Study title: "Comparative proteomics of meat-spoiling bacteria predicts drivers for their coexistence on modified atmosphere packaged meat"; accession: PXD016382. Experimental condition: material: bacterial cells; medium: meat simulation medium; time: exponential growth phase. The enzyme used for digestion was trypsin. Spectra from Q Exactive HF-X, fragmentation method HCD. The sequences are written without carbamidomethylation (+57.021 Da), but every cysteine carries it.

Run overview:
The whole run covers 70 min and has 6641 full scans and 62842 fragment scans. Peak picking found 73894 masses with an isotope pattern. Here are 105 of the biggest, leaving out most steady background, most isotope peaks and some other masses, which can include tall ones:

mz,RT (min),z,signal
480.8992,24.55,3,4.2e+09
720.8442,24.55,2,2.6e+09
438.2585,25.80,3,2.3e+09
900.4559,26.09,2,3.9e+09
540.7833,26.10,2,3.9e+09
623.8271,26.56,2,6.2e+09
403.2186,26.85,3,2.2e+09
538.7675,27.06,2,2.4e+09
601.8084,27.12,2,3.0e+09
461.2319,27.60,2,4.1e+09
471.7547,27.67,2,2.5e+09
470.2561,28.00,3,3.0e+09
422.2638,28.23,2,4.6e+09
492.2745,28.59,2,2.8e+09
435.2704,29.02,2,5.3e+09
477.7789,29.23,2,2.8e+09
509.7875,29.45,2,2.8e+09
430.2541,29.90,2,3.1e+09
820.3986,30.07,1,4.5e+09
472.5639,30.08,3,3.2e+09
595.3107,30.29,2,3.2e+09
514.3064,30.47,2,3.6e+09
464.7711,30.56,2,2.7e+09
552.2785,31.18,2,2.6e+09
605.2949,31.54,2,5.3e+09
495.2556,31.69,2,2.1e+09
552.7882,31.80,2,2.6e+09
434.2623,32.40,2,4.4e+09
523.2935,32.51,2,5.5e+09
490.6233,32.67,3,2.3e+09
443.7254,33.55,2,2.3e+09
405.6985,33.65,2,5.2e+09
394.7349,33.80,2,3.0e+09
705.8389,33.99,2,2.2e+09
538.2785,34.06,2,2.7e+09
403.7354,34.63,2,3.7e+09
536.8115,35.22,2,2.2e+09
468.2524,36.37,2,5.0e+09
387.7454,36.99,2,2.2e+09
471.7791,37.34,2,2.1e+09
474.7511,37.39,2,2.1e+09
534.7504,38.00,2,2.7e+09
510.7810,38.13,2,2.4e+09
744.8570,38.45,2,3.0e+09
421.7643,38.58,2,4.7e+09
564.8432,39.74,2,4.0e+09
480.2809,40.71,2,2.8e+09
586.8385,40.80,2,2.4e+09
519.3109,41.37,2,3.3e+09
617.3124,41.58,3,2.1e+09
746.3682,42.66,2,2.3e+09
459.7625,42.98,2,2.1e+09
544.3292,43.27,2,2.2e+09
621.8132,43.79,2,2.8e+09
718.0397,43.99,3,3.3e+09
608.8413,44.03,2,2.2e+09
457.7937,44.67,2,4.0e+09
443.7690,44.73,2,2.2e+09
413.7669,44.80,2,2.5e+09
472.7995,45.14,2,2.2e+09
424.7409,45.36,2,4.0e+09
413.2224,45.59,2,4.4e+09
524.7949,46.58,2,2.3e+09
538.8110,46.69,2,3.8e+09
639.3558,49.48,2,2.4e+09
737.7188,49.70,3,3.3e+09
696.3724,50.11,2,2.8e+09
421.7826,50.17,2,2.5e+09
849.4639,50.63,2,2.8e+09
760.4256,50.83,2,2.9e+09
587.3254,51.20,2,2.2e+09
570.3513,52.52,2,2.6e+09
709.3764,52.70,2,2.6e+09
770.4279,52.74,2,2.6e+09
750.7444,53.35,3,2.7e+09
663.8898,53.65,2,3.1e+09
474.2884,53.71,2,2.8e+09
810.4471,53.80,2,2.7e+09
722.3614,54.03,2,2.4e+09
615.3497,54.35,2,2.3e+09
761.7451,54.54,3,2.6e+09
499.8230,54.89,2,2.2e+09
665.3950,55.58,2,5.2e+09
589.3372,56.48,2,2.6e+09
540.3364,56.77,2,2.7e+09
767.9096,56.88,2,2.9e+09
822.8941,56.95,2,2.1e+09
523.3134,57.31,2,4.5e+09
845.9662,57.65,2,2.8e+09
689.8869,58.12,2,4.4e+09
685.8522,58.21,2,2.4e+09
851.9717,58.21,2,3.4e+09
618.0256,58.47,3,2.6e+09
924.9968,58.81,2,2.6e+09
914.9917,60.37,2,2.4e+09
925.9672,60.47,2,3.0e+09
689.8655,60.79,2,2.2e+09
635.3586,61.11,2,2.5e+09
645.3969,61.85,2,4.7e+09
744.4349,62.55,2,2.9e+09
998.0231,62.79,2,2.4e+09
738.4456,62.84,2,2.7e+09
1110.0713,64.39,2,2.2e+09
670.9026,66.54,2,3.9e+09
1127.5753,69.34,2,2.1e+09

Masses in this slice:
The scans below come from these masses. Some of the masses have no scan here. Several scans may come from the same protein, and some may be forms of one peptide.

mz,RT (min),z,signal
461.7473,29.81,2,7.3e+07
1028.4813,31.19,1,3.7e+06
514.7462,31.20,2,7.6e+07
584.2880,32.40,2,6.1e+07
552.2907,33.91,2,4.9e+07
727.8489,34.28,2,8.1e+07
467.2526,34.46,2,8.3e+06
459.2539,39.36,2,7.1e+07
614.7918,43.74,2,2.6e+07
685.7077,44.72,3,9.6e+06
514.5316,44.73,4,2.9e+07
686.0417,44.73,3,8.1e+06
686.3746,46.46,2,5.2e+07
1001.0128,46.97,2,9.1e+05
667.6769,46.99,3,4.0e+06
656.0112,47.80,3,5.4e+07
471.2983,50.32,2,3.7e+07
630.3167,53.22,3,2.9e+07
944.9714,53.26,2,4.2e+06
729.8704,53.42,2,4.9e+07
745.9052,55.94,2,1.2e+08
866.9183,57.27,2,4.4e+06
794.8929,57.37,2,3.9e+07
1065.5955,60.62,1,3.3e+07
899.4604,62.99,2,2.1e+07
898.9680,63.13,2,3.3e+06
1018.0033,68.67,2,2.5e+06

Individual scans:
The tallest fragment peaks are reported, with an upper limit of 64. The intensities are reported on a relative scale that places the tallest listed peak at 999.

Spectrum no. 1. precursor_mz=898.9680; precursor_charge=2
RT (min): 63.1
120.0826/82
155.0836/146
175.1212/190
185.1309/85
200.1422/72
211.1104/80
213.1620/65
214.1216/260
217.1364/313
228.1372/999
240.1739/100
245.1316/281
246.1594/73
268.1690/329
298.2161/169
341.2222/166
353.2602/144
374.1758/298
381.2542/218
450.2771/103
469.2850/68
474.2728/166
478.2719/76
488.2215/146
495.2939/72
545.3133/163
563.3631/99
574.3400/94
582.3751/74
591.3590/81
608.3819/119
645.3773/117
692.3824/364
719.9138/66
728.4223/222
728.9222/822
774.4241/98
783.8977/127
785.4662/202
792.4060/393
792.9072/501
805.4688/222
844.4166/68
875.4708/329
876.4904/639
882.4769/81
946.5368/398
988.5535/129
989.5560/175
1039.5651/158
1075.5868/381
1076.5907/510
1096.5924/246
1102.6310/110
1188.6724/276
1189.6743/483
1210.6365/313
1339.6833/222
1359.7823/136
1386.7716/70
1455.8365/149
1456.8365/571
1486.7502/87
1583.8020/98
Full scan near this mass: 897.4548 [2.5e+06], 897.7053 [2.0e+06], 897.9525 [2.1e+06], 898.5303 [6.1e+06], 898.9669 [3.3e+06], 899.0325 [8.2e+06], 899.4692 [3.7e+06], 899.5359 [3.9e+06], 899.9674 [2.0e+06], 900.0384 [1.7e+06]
What each peak is:
y1	175.12
y4	474.27
y5	545.31
y6	692.38
y7	805.47
y9	1039.57
y10	1096.59
y11	1210.64
y12	1339.68
y13	1486.75
y14	1583.80
y14++	792.41
b2	214.12
y14-NH3++	783.90
internal PFE	374.18
internal NPFE	488.22
immonium F	120.08
y14++ isotope	792.91
Peptide candidates: {"VNPFENGYAIFAGLER": 0.99}
Source protein: Nicotinate phosphoribosyltransferase (RAK27_09005, A0AAW9K3K9)
Looks chimeric with: LNLPGILSITEASQIAR (2+, m/z 898.53): b2 228.14, y2 246.16, b3 341.22, y5 574.34, b6 608.38, y6 645.38, y7 774.42, y8 875.47, y9 988.55, y10 1075.59, y11 1188.67, y14 1455.84

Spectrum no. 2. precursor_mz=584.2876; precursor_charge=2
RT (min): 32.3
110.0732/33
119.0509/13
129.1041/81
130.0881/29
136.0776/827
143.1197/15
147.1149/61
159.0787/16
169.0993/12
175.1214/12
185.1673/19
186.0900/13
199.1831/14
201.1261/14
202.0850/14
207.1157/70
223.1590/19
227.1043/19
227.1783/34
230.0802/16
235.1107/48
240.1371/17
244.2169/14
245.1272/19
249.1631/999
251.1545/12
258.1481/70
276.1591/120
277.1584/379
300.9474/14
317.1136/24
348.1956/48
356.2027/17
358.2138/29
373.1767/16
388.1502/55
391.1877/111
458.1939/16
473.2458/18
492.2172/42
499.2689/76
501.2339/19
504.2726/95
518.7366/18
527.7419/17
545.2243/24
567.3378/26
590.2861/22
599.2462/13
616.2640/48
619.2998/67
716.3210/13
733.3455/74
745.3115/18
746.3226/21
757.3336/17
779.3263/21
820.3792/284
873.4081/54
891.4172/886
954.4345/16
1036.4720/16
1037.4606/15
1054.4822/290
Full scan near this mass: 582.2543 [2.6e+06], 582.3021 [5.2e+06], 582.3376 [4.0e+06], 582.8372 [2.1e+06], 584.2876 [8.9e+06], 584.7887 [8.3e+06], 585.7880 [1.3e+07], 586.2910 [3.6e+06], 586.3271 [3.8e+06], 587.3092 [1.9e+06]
What each peak is:
y1	147.11
y2	276.16
y3	391.19
y4	504.27
y5	619.30
y6	733.35
y7	820.38
y8	891.42
y9	1054.48
y9++	527.74
b2	277.16
b3	348.20
y1-H2O	129.10
y1-NH3	130.09
y2-H2O	258.15
y3-H2O	373.18
y6-NH3	716.32
y8-H2O	873.41
y9-H2O	1036.47
y9-NH3	1037.46
y9-H2O++	518.74
a2	249.16
internal AS	159.08
internal SN	202.09
internal YA-CO	207.12
internal ND	230.08
internal YA	235.11
internal SND	317.11
internal ASND	388.15
internal NDLD	458.19
immonium Y	136.08
Peptide candidates: {"IYASNDLDEK": 0.99}
Source protein: Nicotinate phosphoribosyltransferase (RAK27_09005, A0AAW9K3K9)

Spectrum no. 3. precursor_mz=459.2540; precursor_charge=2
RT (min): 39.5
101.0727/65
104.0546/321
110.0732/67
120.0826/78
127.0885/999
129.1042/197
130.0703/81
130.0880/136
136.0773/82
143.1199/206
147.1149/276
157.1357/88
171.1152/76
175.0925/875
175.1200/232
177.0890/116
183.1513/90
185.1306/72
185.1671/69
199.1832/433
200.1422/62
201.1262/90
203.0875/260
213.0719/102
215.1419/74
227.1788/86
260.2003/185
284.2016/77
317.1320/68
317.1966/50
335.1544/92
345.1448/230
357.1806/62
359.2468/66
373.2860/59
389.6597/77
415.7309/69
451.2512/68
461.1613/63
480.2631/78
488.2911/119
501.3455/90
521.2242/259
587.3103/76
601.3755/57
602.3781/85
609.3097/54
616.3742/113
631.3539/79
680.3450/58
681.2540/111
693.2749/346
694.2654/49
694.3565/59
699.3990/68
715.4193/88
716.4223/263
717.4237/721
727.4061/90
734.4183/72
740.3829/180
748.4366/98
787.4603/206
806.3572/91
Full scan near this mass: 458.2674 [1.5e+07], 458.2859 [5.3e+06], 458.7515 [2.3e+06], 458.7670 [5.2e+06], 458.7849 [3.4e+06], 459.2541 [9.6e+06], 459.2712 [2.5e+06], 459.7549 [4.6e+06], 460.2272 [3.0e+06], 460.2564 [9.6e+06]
What each peak is:
y1	175.12
y3	359.25
y4	488.29
y5	601.38
y6	715.42
b2	203.09
b3	317.13
a2	175.09
internal NIE	357.18
immonium M	104.05
Peptide candidates: {"MANIELAR": 0.99}
Source protein: Nicotinate phosphoribosyltransferase (RAK27_09005, A0AAW9K3K9)

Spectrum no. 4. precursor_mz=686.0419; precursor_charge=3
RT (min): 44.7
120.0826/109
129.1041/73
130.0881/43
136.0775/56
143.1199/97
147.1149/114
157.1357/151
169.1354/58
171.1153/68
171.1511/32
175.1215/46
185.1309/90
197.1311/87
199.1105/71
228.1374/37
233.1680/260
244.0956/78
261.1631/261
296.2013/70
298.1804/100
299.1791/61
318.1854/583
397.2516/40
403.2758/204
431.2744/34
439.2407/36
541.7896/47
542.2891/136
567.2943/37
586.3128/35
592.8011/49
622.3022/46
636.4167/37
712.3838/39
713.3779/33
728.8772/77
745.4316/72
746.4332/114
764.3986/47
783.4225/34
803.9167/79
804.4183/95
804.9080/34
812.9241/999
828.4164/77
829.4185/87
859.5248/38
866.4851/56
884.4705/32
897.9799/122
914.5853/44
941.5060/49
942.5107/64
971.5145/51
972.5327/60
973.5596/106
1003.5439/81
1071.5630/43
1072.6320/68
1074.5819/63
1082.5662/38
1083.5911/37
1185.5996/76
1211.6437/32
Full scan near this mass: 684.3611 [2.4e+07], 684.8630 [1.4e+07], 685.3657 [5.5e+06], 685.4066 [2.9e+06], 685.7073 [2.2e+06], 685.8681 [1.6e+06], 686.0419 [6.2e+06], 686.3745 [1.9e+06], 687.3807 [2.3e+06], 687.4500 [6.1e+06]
What each peak is:
y1	175.12
y3	439.24
y4	567.29
y7	866.49
y8	1003.54
y9	1074.58
y10	1211.64
y13++	728.88
y14++	764.40
y15++	812.92
y17++	897.98
y18++	971.51
b2	261.16
b3	318.19
b4	431.27
y15-H2O++	803.92
y15-NH3++	804.42
b12-H2O++	586.31
a2	233.17
a4	403.28
internal GI-CO	143.12
internal GI	171.12
internal VQ	228.14
immonium F	120.08
immonium Y	136.08
Peptide candidates: {"IFGIPASGTHAHSLVQTYR via the M+1 peak": 0.99}
Source protein: Nicotinate phosphoribosyltransferase (RAK27_09005, A0AAW9K3K9)

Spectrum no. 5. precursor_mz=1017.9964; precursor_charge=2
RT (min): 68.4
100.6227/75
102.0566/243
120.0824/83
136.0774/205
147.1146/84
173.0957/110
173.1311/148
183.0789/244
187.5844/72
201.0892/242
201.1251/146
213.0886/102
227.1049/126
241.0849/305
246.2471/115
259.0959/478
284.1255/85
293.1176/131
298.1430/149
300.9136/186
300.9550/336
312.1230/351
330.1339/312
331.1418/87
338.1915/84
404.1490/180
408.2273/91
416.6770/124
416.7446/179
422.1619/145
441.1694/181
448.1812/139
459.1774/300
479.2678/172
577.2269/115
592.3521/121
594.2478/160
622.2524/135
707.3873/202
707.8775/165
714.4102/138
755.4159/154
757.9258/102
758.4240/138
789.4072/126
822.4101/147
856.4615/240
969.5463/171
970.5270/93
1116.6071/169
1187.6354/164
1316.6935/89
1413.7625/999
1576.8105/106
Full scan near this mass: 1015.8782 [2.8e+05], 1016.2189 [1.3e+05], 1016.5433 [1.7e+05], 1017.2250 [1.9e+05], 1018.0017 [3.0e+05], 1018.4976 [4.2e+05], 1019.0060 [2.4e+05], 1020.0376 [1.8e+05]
What each peak is:
y1	147.11
y3	408.23
y4	479.27
y5	592.35
y6	755.42
y7	856.46
y8	969.55
y9	1116.61
y10	1187.64
y11	1316.69
y12	1413.76
y12++	707.39
y13	1576.81
b2	201.09
b3	330.13
b4	459.18
b5	622.25
b2-H2O	183.08
b3-H2O	312.12
b4-H2O	441.17
a1	102.06
a2	173.10
a5	594.25
internal PE	227.10
internal EE-H2O	241.08
internal EE	259.10
internal EY	293.12
internal PEA	298.14
internal EEY-H2O	404.15
internal EEY	422.16
immonium F	120.08
immonium Y	136.08
Peptide candidates: {"EAEEYPEAFLTYLANFK": 0.90}
Source protein: Nicotinate phosphoribosyltransferase (RAK27_09005, A0AAW9K3K9)

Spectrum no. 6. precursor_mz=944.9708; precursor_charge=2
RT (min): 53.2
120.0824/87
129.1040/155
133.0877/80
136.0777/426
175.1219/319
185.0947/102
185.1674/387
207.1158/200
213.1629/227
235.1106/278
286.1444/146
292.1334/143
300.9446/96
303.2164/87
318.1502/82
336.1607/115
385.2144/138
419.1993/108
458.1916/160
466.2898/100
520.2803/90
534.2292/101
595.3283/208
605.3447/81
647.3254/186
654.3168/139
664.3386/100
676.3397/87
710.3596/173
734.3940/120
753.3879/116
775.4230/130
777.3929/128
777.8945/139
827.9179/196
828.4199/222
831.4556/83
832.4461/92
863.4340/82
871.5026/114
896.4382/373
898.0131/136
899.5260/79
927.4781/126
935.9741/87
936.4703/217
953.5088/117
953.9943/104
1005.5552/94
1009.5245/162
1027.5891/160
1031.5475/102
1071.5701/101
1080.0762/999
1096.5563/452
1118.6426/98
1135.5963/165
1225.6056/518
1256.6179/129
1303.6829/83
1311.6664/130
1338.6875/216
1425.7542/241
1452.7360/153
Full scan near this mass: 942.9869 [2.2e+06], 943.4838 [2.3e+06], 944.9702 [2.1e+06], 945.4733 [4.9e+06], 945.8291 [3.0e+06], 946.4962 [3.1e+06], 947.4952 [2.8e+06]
What each peak is:
y1	175.12
y2	303.22
y4	595.33
y5	710.36
y6	896.44
y7	1009.52
y8	1096.56
y9	1225.61
y10	1338.69
y11	1452.74
y12++	777.39
y13++	827.92
y14++	863.43
b2	235.11
b3	336.16
b6	664.34
b3-H2O	318.15
b4-H2O	419.20
b5-NH3	534.23
a2	207.12
parent-H2O++	935.97
immonium Y	136.08
y12++ isotope	777.89
y13++ isotope	828.42
Peptide candidates: {"YATTNLESLWDEYKR": 0.99}
Source protein: Nicotinate phosphoribosyltransferase (RAK27_09005, A0AAW9K3K9)

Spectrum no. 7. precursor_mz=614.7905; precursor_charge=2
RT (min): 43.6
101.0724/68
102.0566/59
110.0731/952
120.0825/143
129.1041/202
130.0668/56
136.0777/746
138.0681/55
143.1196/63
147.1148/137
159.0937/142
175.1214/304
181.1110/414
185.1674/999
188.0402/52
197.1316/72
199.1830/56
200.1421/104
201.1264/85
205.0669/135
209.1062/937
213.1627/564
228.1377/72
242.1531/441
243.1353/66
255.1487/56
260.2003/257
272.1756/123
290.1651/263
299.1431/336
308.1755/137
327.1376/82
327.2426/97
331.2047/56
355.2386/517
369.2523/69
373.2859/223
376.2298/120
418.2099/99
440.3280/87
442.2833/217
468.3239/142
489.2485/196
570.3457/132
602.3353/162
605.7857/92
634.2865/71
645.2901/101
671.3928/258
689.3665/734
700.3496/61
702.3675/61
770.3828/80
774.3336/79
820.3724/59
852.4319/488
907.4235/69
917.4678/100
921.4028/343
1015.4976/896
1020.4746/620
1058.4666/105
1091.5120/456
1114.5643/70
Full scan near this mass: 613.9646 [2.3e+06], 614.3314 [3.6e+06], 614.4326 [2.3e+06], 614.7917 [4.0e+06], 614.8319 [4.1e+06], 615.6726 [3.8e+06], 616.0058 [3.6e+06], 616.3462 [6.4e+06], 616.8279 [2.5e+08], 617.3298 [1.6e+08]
What each peak is:
y1	175.12
y4	645.29
y5	774.33
y6	921.40
y7	1020.47
y8	1091.51
b2	209.11
b3	308.18
b3-H2O	290.17
a2	181.11
parent-H2O++	605.79
immonium E	102.06
immonium H	110.07
immonium F	120.08
immonium Y	136.08
Peptide candidates: {"HAVFECYFR": 0.99}
Source protein: Nicotinate phosphoribosyltransferase (RAK27_09005, A0AAW9K3K9)
Looks chimeric with: TFHTGGVAGDDITQGLPR (3+, m/z 614.65): y2 272.18, y4 442.28, y5 570.35, y6 671.39, b7 700.35, b11 1058.47

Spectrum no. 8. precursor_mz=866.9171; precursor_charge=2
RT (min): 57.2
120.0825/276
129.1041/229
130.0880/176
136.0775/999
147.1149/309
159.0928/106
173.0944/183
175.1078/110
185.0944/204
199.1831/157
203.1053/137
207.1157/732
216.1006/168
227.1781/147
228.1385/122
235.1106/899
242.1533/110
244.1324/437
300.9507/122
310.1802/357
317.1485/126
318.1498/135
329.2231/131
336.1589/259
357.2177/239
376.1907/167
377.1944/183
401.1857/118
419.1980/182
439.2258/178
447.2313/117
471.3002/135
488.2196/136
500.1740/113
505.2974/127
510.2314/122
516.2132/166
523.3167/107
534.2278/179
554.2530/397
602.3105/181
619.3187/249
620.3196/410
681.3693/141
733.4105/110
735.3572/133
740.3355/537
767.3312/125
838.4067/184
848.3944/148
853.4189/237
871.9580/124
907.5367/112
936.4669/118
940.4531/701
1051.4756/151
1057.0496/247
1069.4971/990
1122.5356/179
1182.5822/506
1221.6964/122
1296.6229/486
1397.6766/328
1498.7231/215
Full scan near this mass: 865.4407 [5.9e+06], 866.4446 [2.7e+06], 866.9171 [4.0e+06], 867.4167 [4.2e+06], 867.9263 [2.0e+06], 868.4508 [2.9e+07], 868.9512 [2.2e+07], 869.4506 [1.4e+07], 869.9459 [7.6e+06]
Compared with scan 6, this peptide measures about 156.11 Da lighter. The peaks in common include that scan's b2 and b3. Shifted by that mass: scan 6's y2 to 147.11 (y1 here), y4 to 439.23 (y3 here), y5 to 554.25 (y4 here), y6 to 740.34 (y5 here), y7 to 853.42 (y6 here).
What each peak is:
y1	147.11
y2	310.18
y3	439.23
y4	554.25
y5	740.34
y6	853.42
y7	940.45
y8	1069.50
y9	1182.58
y10	1296.62
y11	1397.68
y12	1498.72
b2	235.11
b3	336.16
y1-H2O	129.10
y1-NH3	130.09
b3-H2O	318.15
b4-H2O	419.20
b5-NH3	534.23
a2	207.12
internal AT	173.09
internal TT-H2O	185.09
internal TT	203.11
internal TN	216.10
internal NL	228.14
internal TTN	317.15
immonium Y	136.08
immonium W	159.09
Peptide candidates: {"YATTNLESLWDEYK": 0.99}
Source protein: Nicotinate phosphoribosyltransferase (RAK27_09005, A0AAW9K3K9)

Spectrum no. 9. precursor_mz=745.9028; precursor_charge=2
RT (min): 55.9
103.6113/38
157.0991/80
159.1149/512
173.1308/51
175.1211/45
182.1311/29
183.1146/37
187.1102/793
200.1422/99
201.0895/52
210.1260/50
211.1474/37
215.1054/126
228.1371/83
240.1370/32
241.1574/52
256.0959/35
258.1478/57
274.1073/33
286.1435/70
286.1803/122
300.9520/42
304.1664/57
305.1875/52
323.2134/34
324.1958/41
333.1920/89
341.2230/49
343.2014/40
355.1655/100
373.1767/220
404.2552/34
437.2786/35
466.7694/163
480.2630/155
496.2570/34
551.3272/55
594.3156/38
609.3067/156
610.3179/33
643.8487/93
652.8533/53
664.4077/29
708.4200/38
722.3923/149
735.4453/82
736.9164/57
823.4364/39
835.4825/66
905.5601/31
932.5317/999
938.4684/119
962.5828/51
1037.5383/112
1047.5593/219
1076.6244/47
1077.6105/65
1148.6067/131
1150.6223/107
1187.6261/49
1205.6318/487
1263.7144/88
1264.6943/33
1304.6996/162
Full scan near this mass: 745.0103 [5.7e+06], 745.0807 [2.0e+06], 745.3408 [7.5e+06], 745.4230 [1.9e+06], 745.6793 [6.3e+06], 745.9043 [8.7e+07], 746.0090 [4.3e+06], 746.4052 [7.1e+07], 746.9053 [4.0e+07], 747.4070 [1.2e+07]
What each peak is:
y1	175.12
y3	333.19
y4	480.26
y5	609.31
y6	722.39
y7	835.48
y8	932.53
y8++	466.77
y9	1047.56
y10	1148.61
y11	1205.63
y12	1304.70
y12++	652.85
b2	187.11
b3	286.18
b4	343.20
y11-H2O	1187.63
y11-H2O++	594.32
y12-H2O++	643.85
a2	159.11
internal VG	157.10
internal PL	211.15
internal VGT-H2O	240.14
internal GTD-H2O	256.10
internal VGT	258.15
internal GTD	274.11
internal VGTD	373.18
Peptide candidates: {"SVVGTDPLLEFGTR": 0.90}
Source protein: Nicotinate phosphoribosyltransferase (RAK27_09005, A0AAW9K3K9)
Looks chimeric with: DVAENGGIALFVGTK (2+, m/z 745.91): b2 215.11, b3 286.14, y3 305.19, y4 404.26, y5 551.33, y6 664.41, y7 735.45, y9 905.56, y10 962.58, y11 1076.62

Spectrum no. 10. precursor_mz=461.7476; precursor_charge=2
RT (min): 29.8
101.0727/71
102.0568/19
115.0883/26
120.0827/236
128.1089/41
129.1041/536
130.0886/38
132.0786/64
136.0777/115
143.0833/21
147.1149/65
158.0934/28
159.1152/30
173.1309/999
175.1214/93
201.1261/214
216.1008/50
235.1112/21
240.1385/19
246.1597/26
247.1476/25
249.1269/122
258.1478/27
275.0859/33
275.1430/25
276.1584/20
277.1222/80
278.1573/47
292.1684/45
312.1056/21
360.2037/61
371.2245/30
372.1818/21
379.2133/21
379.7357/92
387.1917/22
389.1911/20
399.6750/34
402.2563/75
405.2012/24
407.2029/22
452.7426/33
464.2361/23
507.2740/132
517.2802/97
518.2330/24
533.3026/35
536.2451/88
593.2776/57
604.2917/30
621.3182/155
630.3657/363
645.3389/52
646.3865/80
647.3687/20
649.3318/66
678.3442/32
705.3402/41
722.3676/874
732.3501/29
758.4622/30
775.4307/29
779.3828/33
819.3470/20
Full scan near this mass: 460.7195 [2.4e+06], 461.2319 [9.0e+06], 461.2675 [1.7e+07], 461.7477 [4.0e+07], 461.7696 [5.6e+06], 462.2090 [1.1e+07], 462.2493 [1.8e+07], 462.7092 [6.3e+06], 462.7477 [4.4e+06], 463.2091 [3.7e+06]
What each peak is:
y1	175.12
y2	246.16
y3	360.20
y4	507.27
y5	621.32
y6	722.37
b2	201.13
y1-NH3	158.09
y5-NH3	604.29
y6-NH3	705.34
a2	173.13
parent-H2O++	452.74
internal TN	216.10
immonium F	120.08
Peptide candidates: {"TVTNFNAR": 0.99}
Source protein: Nicotinate phosphoribosyltransferase (RAK27_09005, A0AAW9K3K9)

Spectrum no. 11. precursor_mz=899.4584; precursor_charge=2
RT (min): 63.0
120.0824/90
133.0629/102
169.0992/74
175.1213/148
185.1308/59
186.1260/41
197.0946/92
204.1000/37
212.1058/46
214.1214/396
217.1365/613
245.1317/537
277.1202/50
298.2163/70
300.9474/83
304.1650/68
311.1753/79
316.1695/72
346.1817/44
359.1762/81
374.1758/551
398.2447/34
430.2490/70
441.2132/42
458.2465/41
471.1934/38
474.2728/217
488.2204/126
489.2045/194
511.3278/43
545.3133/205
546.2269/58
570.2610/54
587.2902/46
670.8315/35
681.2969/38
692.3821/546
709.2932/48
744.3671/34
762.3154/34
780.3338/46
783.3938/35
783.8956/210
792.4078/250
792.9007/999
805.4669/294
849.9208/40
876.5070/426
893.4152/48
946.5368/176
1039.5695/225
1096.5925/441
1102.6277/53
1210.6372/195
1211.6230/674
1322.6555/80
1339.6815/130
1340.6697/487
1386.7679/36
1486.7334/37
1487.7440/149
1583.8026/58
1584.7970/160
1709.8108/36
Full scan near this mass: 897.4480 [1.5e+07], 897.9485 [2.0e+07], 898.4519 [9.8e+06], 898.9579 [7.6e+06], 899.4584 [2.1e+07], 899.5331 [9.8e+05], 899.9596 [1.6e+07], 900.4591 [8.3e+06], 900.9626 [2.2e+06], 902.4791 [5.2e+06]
Relative to scan 1, this peptide measures about 0.98 Da heavier. The peaks in common include that scan's b2, y1, y4, y5, y6, y7, y9 and y10. Moved by the same mass, divided by the ion's charge: scan 1's y11 to 1211.62, y12 to 1340.67, y13 to 1487.74, y14 to 1584.80, y14++ to 792.90.
What each peak is:
y1	175.12
y2	304.17
y4	474.27
y5	545.31
y6	692.38
y7	805.47
y8	876.51
y9	1039.57
y10	1096.59
y11	1211.62
y12	1340.67
y12++	670.83
y13	1487.74
y13++	744.37
y14	1584.80
y14++	792.90
y15++	849.92
b2	214.12
b3	311.18
b4	458.25
b5	587.29
y12-H2O	1322.66
y14-H2O++	783.90
b2-NH3	197.09
b5-NH3	570.26
a2	186.13
a4	430.25
internal AI	185.13
internal NP	212.11
internal PF-CO	217.14
internal PF	245.13
internal FE	277.12
internal NPF	359.18
internal PFE	374.18
internal NPFE	488.22
internal PFEN[Deamidated]	489.20
internal PFEN[Deamidated]G	546.23
internal PFEN[Deamidated]GY	709.29
immonium F	120.08
Peptide candidates: {"VNPFEN[Deamidated]GYAIFAGLER": 0.99}
Source protein: Nicotinate phosphoribosyltransferase (RAK27_09005, A0AAW9K3K9)

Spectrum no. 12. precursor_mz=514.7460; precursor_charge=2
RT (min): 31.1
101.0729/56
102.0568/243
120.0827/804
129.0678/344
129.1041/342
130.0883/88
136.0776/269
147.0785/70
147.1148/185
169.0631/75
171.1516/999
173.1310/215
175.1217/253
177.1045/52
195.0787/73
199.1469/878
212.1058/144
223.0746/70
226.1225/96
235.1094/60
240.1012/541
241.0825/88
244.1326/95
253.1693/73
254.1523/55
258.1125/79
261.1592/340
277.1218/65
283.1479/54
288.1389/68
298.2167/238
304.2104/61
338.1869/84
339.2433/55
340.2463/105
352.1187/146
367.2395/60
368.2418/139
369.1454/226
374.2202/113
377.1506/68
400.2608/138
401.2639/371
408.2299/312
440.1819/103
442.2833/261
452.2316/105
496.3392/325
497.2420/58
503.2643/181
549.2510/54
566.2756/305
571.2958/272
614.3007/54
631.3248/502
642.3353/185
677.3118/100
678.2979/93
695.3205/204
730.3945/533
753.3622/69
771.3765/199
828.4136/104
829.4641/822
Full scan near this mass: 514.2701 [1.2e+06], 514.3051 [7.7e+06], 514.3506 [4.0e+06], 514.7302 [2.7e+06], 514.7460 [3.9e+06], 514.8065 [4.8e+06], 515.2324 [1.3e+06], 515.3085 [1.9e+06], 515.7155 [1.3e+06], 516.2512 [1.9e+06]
What each peak is:
y1	147.11
y2	261.16
y3	408.23
y4	571.30
y5	642.34
y6	771.38
b2	258.11
y1-H2O	129.10
y1-NH3	130.09
y2-NH3	244.13
y6-H2O	753.36
b2-H2O	240.10
b2-NH3	241.08
b3-H2O	369.15
b4-H2O	440.18
a1	102.06
immonium Q	101.07
immonium F	120.08
immonium Y	136.08
Peptide candidates: {"EQEAYFNK": 0.99}
Source protein: Nicotinate phosphoribosyltransferase (RAK27_09005, A0AAW9K3K9)
Looks chimeric with: VVVVQEAQR (2+, m/z 514.31): y1 175.12, b2 199.15, b3 298.22, y3 374.22, y4 503.26, y5 631.32, y6 730.39, y7 829.46

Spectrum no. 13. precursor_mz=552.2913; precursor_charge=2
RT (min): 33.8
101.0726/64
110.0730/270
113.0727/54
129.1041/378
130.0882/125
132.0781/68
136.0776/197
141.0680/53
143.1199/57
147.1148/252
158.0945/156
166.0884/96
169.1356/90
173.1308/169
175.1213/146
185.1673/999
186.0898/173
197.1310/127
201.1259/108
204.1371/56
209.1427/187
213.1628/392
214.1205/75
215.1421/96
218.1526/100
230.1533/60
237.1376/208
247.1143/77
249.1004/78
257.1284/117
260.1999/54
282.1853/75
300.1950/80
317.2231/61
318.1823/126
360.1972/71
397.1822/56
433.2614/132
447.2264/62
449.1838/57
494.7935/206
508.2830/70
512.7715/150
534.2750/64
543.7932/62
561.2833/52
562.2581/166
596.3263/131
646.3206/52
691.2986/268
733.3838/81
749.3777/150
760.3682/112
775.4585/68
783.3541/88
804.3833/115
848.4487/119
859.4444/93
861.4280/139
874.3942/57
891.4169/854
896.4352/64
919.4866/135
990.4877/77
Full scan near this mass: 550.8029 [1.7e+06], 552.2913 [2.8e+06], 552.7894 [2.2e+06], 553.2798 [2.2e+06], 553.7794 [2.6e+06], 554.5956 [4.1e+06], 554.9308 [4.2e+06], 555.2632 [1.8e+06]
What each peak is:
y1	147.11
y2	204.14
y3	318.18
y4	447.23
y5	562.26
y6	691.30
y7	804.38
y8	891.42
y9	990.49
b2	213.16
b3	300.20
y1-H2O	129.10
y1-NH3	130.09
y8-NH3	874.39
b3-H2O	282.19
a2	185.17
Peptide candidates: {"LVSIEDENGK": 0.99}
Source protein: Nicotinate phosphoribosyltransferase (RAK27_09005, A0AAW9K3K9)
Looks chimeric with: NAAVDATSDIK (2+, m/z 552.79): b2 186.09, b3 257.13, y2 260.20, y7 749.38, y8 848.45, y9 919.49

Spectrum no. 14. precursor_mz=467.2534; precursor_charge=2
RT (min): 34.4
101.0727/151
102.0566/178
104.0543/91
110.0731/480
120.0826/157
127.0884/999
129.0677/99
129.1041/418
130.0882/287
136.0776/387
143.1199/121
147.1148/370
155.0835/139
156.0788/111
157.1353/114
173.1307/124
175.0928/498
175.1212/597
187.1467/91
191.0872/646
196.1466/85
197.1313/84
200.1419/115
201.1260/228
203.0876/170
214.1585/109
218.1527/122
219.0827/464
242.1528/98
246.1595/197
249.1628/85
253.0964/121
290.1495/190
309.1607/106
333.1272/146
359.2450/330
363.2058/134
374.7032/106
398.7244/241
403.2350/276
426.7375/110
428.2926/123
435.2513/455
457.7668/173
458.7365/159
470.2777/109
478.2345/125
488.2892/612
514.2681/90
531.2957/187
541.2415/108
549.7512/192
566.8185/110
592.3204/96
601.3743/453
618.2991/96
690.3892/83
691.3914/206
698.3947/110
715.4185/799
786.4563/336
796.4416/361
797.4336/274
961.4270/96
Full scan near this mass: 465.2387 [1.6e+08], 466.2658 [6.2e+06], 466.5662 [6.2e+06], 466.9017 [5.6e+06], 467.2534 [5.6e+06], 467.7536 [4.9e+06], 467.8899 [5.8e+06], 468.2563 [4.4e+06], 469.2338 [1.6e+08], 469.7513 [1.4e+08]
Relative to scan 3, this peptide measures about 16.00 Da heavier. Shared peaks include scan 3's y1, y3, y4, y5 and y6. Moved by the same mass: scan 3's b2 to 219.08, b3 to 333.13.
What each peak is:
y1	175.12
y2	246.16
y3	359.25
y4	488.29
y5	601.37
y6	715.42
y7	786.46
b2	219.08
b3	333.13
y4-H2O	470.28
y6-NH3	698.39
b2-CH4SO	155.08
a2	191.09
parent-CH4SO++	435.25
parent-NH3++	458.74
immonium E	102.06
immonium M	104.05
Peptide candidates: {"M[Oxidation]ANIELAR": 0.99}
Source protein: Nicotinate phosphoribosyltransferase (RAK27_09005, A0AAW9K3K9)

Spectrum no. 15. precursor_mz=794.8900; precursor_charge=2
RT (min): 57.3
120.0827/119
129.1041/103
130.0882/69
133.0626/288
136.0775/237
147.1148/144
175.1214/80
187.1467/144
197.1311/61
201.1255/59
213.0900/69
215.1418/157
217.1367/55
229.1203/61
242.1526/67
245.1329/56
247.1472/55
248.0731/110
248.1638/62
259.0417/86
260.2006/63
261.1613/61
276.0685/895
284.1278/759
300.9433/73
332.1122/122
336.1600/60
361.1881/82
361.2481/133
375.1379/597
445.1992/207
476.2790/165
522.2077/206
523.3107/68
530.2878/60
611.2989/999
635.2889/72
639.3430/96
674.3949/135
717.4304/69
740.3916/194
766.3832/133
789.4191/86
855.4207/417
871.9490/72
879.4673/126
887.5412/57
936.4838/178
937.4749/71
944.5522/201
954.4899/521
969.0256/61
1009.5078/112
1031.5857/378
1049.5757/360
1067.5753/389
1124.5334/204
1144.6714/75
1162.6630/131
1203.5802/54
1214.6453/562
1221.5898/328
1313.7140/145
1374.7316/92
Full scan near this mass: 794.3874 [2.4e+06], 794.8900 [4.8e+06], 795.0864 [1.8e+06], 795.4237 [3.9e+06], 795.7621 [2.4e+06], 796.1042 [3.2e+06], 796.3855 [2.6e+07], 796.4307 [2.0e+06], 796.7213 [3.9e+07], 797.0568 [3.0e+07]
What each peak is:
y1	147.11
y2	260.20
y3	361.25
y4	476.28
y5	639.34
y6	740.39
y7	855.42
y8	954.49
y9	1067.58
y10	1214.65
y11	1313.71
b2	276.07
b3	375.14
b4	522.21
b5	635.29
y1-H2O	129.10
y1-NH3	130.09
y8-H2O	936.48
a2	248.07
internal VF	247.15
internal FL	261.16
immonium F	120.08
immonium Y	136.08
Peptide candidates: {"DCVFLVDTYDTLK": 0.99}
Source protein: Nicotinate phosphoribosyltransferase (RAK27_09005, A0AAW9K3K9)
Looks chimeric with: ITDDLSGGLLQDITK (2+, m/z 794.94): b2 215.14, y2 248.16, b4 445.20, y9 944.55, y10 1031.59, y11 1144.67, y13 1374.73

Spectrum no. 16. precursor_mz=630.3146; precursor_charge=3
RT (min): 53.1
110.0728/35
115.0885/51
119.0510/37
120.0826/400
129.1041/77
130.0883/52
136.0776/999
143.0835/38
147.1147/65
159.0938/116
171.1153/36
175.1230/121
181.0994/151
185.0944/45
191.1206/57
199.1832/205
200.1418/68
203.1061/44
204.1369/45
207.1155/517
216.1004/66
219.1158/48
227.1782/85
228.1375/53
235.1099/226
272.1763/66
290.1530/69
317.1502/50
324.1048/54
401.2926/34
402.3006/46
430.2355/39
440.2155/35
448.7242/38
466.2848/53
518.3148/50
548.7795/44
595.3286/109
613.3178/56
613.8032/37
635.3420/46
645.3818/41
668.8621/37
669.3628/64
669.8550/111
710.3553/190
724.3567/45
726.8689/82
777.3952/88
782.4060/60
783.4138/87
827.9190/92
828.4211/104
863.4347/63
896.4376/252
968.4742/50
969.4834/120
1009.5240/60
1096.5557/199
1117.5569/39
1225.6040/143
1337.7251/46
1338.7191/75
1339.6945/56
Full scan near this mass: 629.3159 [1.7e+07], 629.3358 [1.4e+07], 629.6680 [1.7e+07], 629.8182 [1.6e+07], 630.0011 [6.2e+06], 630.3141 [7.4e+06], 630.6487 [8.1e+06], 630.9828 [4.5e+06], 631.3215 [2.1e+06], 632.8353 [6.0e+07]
The same neutral mass as scan 6, in a different charge state and at about the same time. Shared peaks include scan 6's y5, y6, y7, y8, y9, y12++, y13++ and y14++.
What each peak is:
y1	175.12
y3	466.28
y4	595.33
y5	710.36
y6	896.44
y6++	448.72
y7	1009.52
y8	1096.56
y8++	548.78
y9	1225.60
y11++	726.87
y12++	777.40
y13++	827.92
y14++	863.43
b2	235.11
a2	207.12
internal TT-H2O	185.09
internal NL-CO	200.14
internal TT	203.11
internal TN	216.10
internal NL	228.14
internal TTN	317.15
internal TTNL	430.24
immonium Y	136.08
immonium W	159.09
y13++ isotope	828.42
Peptide candidates: {"YATTNLESLWDEYKR": 0.99}
Source protein: Nicotinate phosphoribosyltransferase (RAK27_09005, A0AAW9K3K9)

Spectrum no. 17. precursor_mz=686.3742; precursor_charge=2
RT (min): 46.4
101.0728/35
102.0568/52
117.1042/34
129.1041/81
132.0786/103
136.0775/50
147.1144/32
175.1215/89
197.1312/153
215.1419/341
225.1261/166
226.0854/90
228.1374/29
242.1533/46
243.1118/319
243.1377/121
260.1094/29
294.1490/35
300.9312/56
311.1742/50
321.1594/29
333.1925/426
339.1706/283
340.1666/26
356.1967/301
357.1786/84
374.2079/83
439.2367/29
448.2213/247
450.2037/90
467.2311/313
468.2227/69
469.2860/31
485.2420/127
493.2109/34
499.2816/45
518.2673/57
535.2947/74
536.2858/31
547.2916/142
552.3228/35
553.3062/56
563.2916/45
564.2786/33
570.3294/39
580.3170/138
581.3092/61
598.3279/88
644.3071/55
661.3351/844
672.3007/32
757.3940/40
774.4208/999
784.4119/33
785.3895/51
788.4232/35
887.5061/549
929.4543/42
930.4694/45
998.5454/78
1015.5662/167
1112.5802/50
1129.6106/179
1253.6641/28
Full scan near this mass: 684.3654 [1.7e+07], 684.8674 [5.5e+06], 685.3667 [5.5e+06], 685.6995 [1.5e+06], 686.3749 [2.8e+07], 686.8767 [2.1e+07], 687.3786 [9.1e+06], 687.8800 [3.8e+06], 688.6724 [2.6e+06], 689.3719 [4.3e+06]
What each peak is:
y1	175.12
y3	333.19
y4	448.22
y5	547.29
y6	661.34
y7	774.42
y8	887.51
y9	1015.57
y10	1129.61
b2	243.14
b3	357.18
b4	485.24
b5	598.33
y6-NH3	644.31
y7-NH3	757.39
y9-NH3	998.55
y9-H2O++	499.28
y10-NH3	1112.58
b2-H2O	225.13
b3-H2O	339.17
b4-H2O	467.23
b5-H2O	580.32
a1	102.06
a2	215.14
a5	570.33
internal LN	228.14
internal QL	242.15
internal NQ	243.11
internal LNQ	356.20
internal LNQL	469.29
immonium Q	101.07
Peptide candidates: {"ELNQLINVDGTR": 0.99}
Source protein: dTDP-4-dehydrorhamnose reductase (rfbD, A0AAW9JQ54)

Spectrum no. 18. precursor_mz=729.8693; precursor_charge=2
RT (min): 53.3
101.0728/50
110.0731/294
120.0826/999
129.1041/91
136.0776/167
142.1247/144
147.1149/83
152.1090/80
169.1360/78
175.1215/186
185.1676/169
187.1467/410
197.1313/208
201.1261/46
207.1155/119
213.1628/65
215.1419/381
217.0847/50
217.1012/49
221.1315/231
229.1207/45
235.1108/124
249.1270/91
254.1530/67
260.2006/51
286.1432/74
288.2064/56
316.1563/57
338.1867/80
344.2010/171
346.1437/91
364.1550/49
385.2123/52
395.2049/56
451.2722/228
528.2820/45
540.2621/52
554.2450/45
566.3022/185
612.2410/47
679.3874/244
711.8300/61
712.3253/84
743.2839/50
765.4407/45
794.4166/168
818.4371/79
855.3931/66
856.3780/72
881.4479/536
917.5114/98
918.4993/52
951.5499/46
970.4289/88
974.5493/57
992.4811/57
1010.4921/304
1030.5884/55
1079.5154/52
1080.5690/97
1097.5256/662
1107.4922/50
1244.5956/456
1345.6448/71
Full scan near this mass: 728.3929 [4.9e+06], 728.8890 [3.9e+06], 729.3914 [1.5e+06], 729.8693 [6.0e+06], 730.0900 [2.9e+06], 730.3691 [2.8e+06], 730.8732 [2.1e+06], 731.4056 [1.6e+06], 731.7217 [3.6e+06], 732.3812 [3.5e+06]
What each peak is:
y1	175.12
y2	288.21
y3	451.27
y4	566.30
y5	679.39
y6	794.42
y7	881.45
y8	1010.49
y9	1097.53
y10	1244.60
y11	1345.64
b2	215.14
y8-H2O	992.48
y9-H2O	1079.52
y9-H2O++	540.26
b2-H2O	197.13
b3-H2O	344.20
a2	187.15
internal DI-CO	201.13
internal FS-CO	207.12
internal SE	217.08
internal FS-H2O	217.10
internal TF-CO	221.13
internal DI	229.12
internal FS	235.11
internal TF	249.13
internal FSE-H2O	346.14
internal FSE	364.16
immonium F	120.08
immonium Y	136.08
Peptide candidates: {"LTFSESDIDYLR": 0.99}
Source protein: Nicotinate phosphoribosyltransferase (RAK27_09005, A0AAW9K3K9)
Looks chimeric with: VDTLLVTDDAGVLK (2+, m/z 729.92): y1 147.11, y2 260.20, b3 316.16, y8 818.44, y9 917.51, y10 1030.59

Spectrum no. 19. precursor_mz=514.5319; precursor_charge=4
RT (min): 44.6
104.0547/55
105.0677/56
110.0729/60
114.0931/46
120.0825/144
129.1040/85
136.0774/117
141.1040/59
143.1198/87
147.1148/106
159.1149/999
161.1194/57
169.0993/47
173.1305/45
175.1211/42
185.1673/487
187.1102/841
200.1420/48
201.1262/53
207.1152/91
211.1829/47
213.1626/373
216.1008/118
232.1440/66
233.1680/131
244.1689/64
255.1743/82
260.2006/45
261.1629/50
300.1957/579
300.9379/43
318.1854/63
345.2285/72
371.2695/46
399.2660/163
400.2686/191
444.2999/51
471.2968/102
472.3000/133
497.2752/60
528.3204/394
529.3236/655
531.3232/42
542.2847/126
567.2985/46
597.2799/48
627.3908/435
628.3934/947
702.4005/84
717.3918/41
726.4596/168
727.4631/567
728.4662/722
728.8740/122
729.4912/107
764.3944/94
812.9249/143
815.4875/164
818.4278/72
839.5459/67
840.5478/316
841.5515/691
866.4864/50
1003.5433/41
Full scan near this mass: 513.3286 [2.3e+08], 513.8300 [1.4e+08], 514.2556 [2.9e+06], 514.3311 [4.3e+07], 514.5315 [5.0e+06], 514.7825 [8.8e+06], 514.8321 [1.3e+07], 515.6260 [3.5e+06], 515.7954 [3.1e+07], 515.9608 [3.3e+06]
What each peak is:
y1	175.12
y4	567.30
y7	866.49
y8	1003.54
y13++	728.87
y14++	764.39
y15++	812.92
y15+++	542.28
b2	261.16
b3	318.19
b5	528.32
a2	233.17
immonium H	110.07
immonium F	120.08
immonium Y	136.08
Peptide candidates: {"IFGIPASGTHAHSLVQTYR": 0.90}
Source protein: Nicotinate phosphoribosyltransferase (RAK27_09005, A0AAW9K3K9)

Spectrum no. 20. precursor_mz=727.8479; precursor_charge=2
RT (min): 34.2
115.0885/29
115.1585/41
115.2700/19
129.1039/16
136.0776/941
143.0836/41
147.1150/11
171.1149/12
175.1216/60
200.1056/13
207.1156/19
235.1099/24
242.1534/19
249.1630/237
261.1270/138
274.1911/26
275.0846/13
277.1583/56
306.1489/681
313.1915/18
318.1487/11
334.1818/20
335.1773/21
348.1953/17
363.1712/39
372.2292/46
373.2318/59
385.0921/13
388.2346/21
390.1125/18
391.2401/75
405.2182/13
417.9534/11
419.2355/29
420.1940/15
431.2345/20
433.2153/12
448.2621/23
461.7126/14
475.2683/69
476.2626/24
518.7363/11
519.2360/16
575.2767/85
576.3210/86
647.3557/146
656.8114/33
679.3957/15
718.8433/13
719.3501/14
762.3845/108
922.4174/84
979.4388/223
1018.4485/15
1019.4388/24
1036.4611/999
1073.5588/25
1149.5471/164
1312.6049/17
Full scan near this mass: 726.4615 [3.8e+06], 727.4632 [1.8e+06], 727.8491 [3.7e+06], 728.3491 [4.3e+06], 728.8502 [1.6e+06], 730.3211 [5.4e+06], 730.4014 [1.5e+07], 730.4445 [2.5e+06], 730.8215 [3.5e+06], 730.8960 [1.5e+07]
What each peak is:
y1	175.12
y2	274.19
y3	388.23
y4	475.27
y5	576.32
y6	647.36
y7	762.38
y8	922.42
y8++	461.71
y9	979.44
y10	1036.46
y10++	518.74
y11	1149.55
y11++	575.28
y12	1312.60
y12++	656.81
b2	143.08
b3	306.15
b4	419.24
y10-H2O	1018.45
y10-NH3	1019.44
a2	115.09
a4	391.24
parent-H2O++	718.84
internal IG	171.11
internal AY-CO	207.12
internal AY	235.11
internal YI-CO	249.16
internal GGC	275.08
internal YI	277.16
internal YIG	334.18
internal AYI	348.20
internal GGCD	390.11
internal AYIG	405.22
immonium Y	136.08
parent-H2O++ isotope	719.35
Peptide candidates: {"AAYIGGCDATSNVR": 0.99}
Source protein: Nicotinate phosphoribosyltransferase (RAK27_09005, A0AAW9K3K9)

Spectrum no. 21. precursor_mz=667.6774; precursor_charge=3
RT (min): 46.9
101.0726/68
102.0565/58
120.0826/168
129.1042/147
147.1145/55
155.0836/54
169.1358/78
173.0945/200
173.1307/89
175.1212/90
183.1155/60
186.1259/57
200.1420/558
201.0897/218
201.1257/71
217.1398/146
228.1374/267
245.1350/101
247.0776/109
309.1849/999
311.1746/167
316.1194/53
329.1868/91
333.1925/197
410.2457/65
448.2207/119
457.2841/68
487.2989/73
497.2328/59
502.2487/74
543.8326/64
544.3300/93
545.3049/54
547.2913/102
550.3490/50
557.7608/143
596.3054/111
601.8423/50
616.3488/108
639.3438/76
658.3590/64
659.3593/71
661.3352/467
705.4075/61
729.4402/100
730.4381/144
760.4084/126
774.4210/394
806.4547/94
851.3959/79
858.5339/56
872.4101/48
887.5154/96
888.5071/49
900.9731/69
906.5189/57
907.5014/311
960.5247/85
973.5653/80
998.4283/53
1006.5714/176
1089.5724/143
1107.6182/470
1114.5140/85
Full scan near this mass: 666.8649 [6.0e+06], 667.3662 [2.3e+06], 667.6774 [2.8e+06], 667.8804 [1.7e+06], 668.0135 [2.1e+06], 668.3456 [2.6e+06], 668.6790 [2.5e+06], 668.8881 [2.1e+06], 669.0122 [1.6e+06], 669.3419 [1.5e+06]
Against scan 17, the neutral mass is about 629.28 Da heavier. Recurring here: scan 17's y1, y3, y4, y5, y6 and y7. Moved by the same mass: scan 17's b2 to 872.41 (b8 here), b4 to 1114.51 (b10 here).
What each peak is:
y1	175.12
y3	333.19
y4	448.22
y5	547.29
y6	661.34
y7	774.42
y16++	900.97
b2	201.09
b3	316.12
b8	872.41
b10	1114.51
b10++	557.76
a2	173.09
immonium Q	101.07
immonium E	102.06
Peptide candidates: {"AEDEGKELNQLINVDGTR": 0.99}
Source protein: dTDP-4-dehydrorhamnose reductase (rfbD, A0AAW9JQ54)
Looks chimeric with: NITVTTTFGPGVK (2+, m/z 667.88): y1 147.11, b2 228.14, b3 329.19, y5 457.28, y7 705.41, y8 806.45, y9 907.50, y10 1006.57, b11 1089.57, y11 1107.62

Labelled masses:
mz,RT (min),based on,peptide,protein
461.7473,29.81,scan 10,TVTNFNAR,Nicotinate phosphoribosyltransferase (A0AAW9K3K9)
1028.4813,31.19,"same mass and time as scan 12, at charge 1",EQEAYFNK,Nicotinate phosphoribosyltransferase (A0AAW9K3K9)
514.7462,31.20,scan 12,EQEAYFNK,Nicotinate phosphoribosyltransferase (A0AAW9K3K9)
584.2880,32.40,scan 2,IYASNDLDEK,Nicotinate phosphoribosyltransferase (A0AAW9K3K9)
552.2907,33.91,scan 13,LVSIEDENGK,Nicotinate phosphoribosyltransferase (A0AAW9K3K9)
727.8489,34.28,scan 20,AAYIGGCDATSNVR,Nicotinate phosphoribosyltransferase (A0AAW9K3K9)
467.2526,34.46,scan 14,M[Oxidation]ANIELAR,Nicotinate phosphoribosyltransferase (A0AAW9K3K9)
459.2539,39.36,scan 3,MANIELAR,Nicotinate phosphoribosyltransferase (A0AAW9K3K9)
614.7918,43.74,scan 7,HAVFECYFR,Nicotinate phosphoribosyltransferase (A0AAW9K3K9)
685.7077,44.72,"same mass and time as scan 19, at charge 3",IFGIPASGTHAHSLVQTYR,Nicotinate phosphoribosyltransferase (A0AAW9K3K9)
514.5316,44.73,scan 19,IFGIPASGTHAHSLVQTYR,Nicotinate phosphoribosyltransferase (A0AAW9K3K9)
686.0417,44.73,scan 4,IFGIPASGTHAHSLVQTYR via the M+1 peak,Nicotinate phosphoribosyltransferase (A0AAW9K3K9)
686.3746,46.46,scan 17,ELNQLINVDGTR,rfbD
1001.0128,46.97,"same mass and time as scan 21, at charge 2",AEDEGKELNQLINVDGTR,rfbD
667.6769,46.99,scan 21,AEDEGKELNQLINVDGTR,rfbD
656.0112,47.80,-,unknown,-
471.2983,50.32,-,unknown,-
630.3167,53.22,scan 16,YATTNLESLWDEYKR,Nicotinate phosphoribosyltransferase (A0AAW9K3K9)
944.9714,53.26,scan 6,YATTNLESLWDEYKR,Nicotinate phosphoribosyltransferase (A0AAW9K3K9)
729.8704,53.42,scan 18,LTFSESDIDYLR,Nicotinate phosphoribosyltransferase (A0AAW9K3K9)
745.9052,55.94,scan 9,SVVGTDPLLEFGTR,Nicotinate phosphoribosyltransferase (A0AAW9K3K9)
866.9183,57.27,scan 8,YATTNLESLWDEYK,Nicotinate phosphoribosyltransferase (A0AAW9K3K9)
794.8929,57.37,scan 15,DCVFLVDTYDTLK,Nicotinate phosphoribosyltransferase (A0AAW9K3K9)
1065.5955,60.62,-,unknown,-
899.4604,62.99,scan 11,VNPFEN[Deamidated]GYAIFAGLER,Nicotinate phosphoribosyltransferase (A0AAW9K3K9)
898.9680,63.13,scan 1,VNPFENGYAIFAGLER,Nicotinate phosphoribosyltransferase (A0AAW9K3K9)
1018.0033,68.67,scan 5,EAEEYPEAFLTYLANFK,Nicotinate phosphoribosyltransferase (A0AAW9K3K9)

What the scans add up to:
- Scans 1, 2, 3, 4, 5, 6, 7, 8, 9, 10, 11, 12, 13, 14, 15, 16, 18, 19 and 20: 15 peptides of Nicotinate phosphoribosyltransferase (RAK27_09005, A0AAW9K3K9). These scans cover residues 34-58, 66-94, 150-163, 177-190, 194-212, 227-239, 289-298, 334-343, 407-414, 439-453, 473-480 and 485-492 of its 492 residues.
- Scans 17 and 21: 2 peptides of dTDP-4-dehydrorhamnose reductase (rfbD, A0AAW9JQ54). These scans cover residues 67-84 of its 280 residues.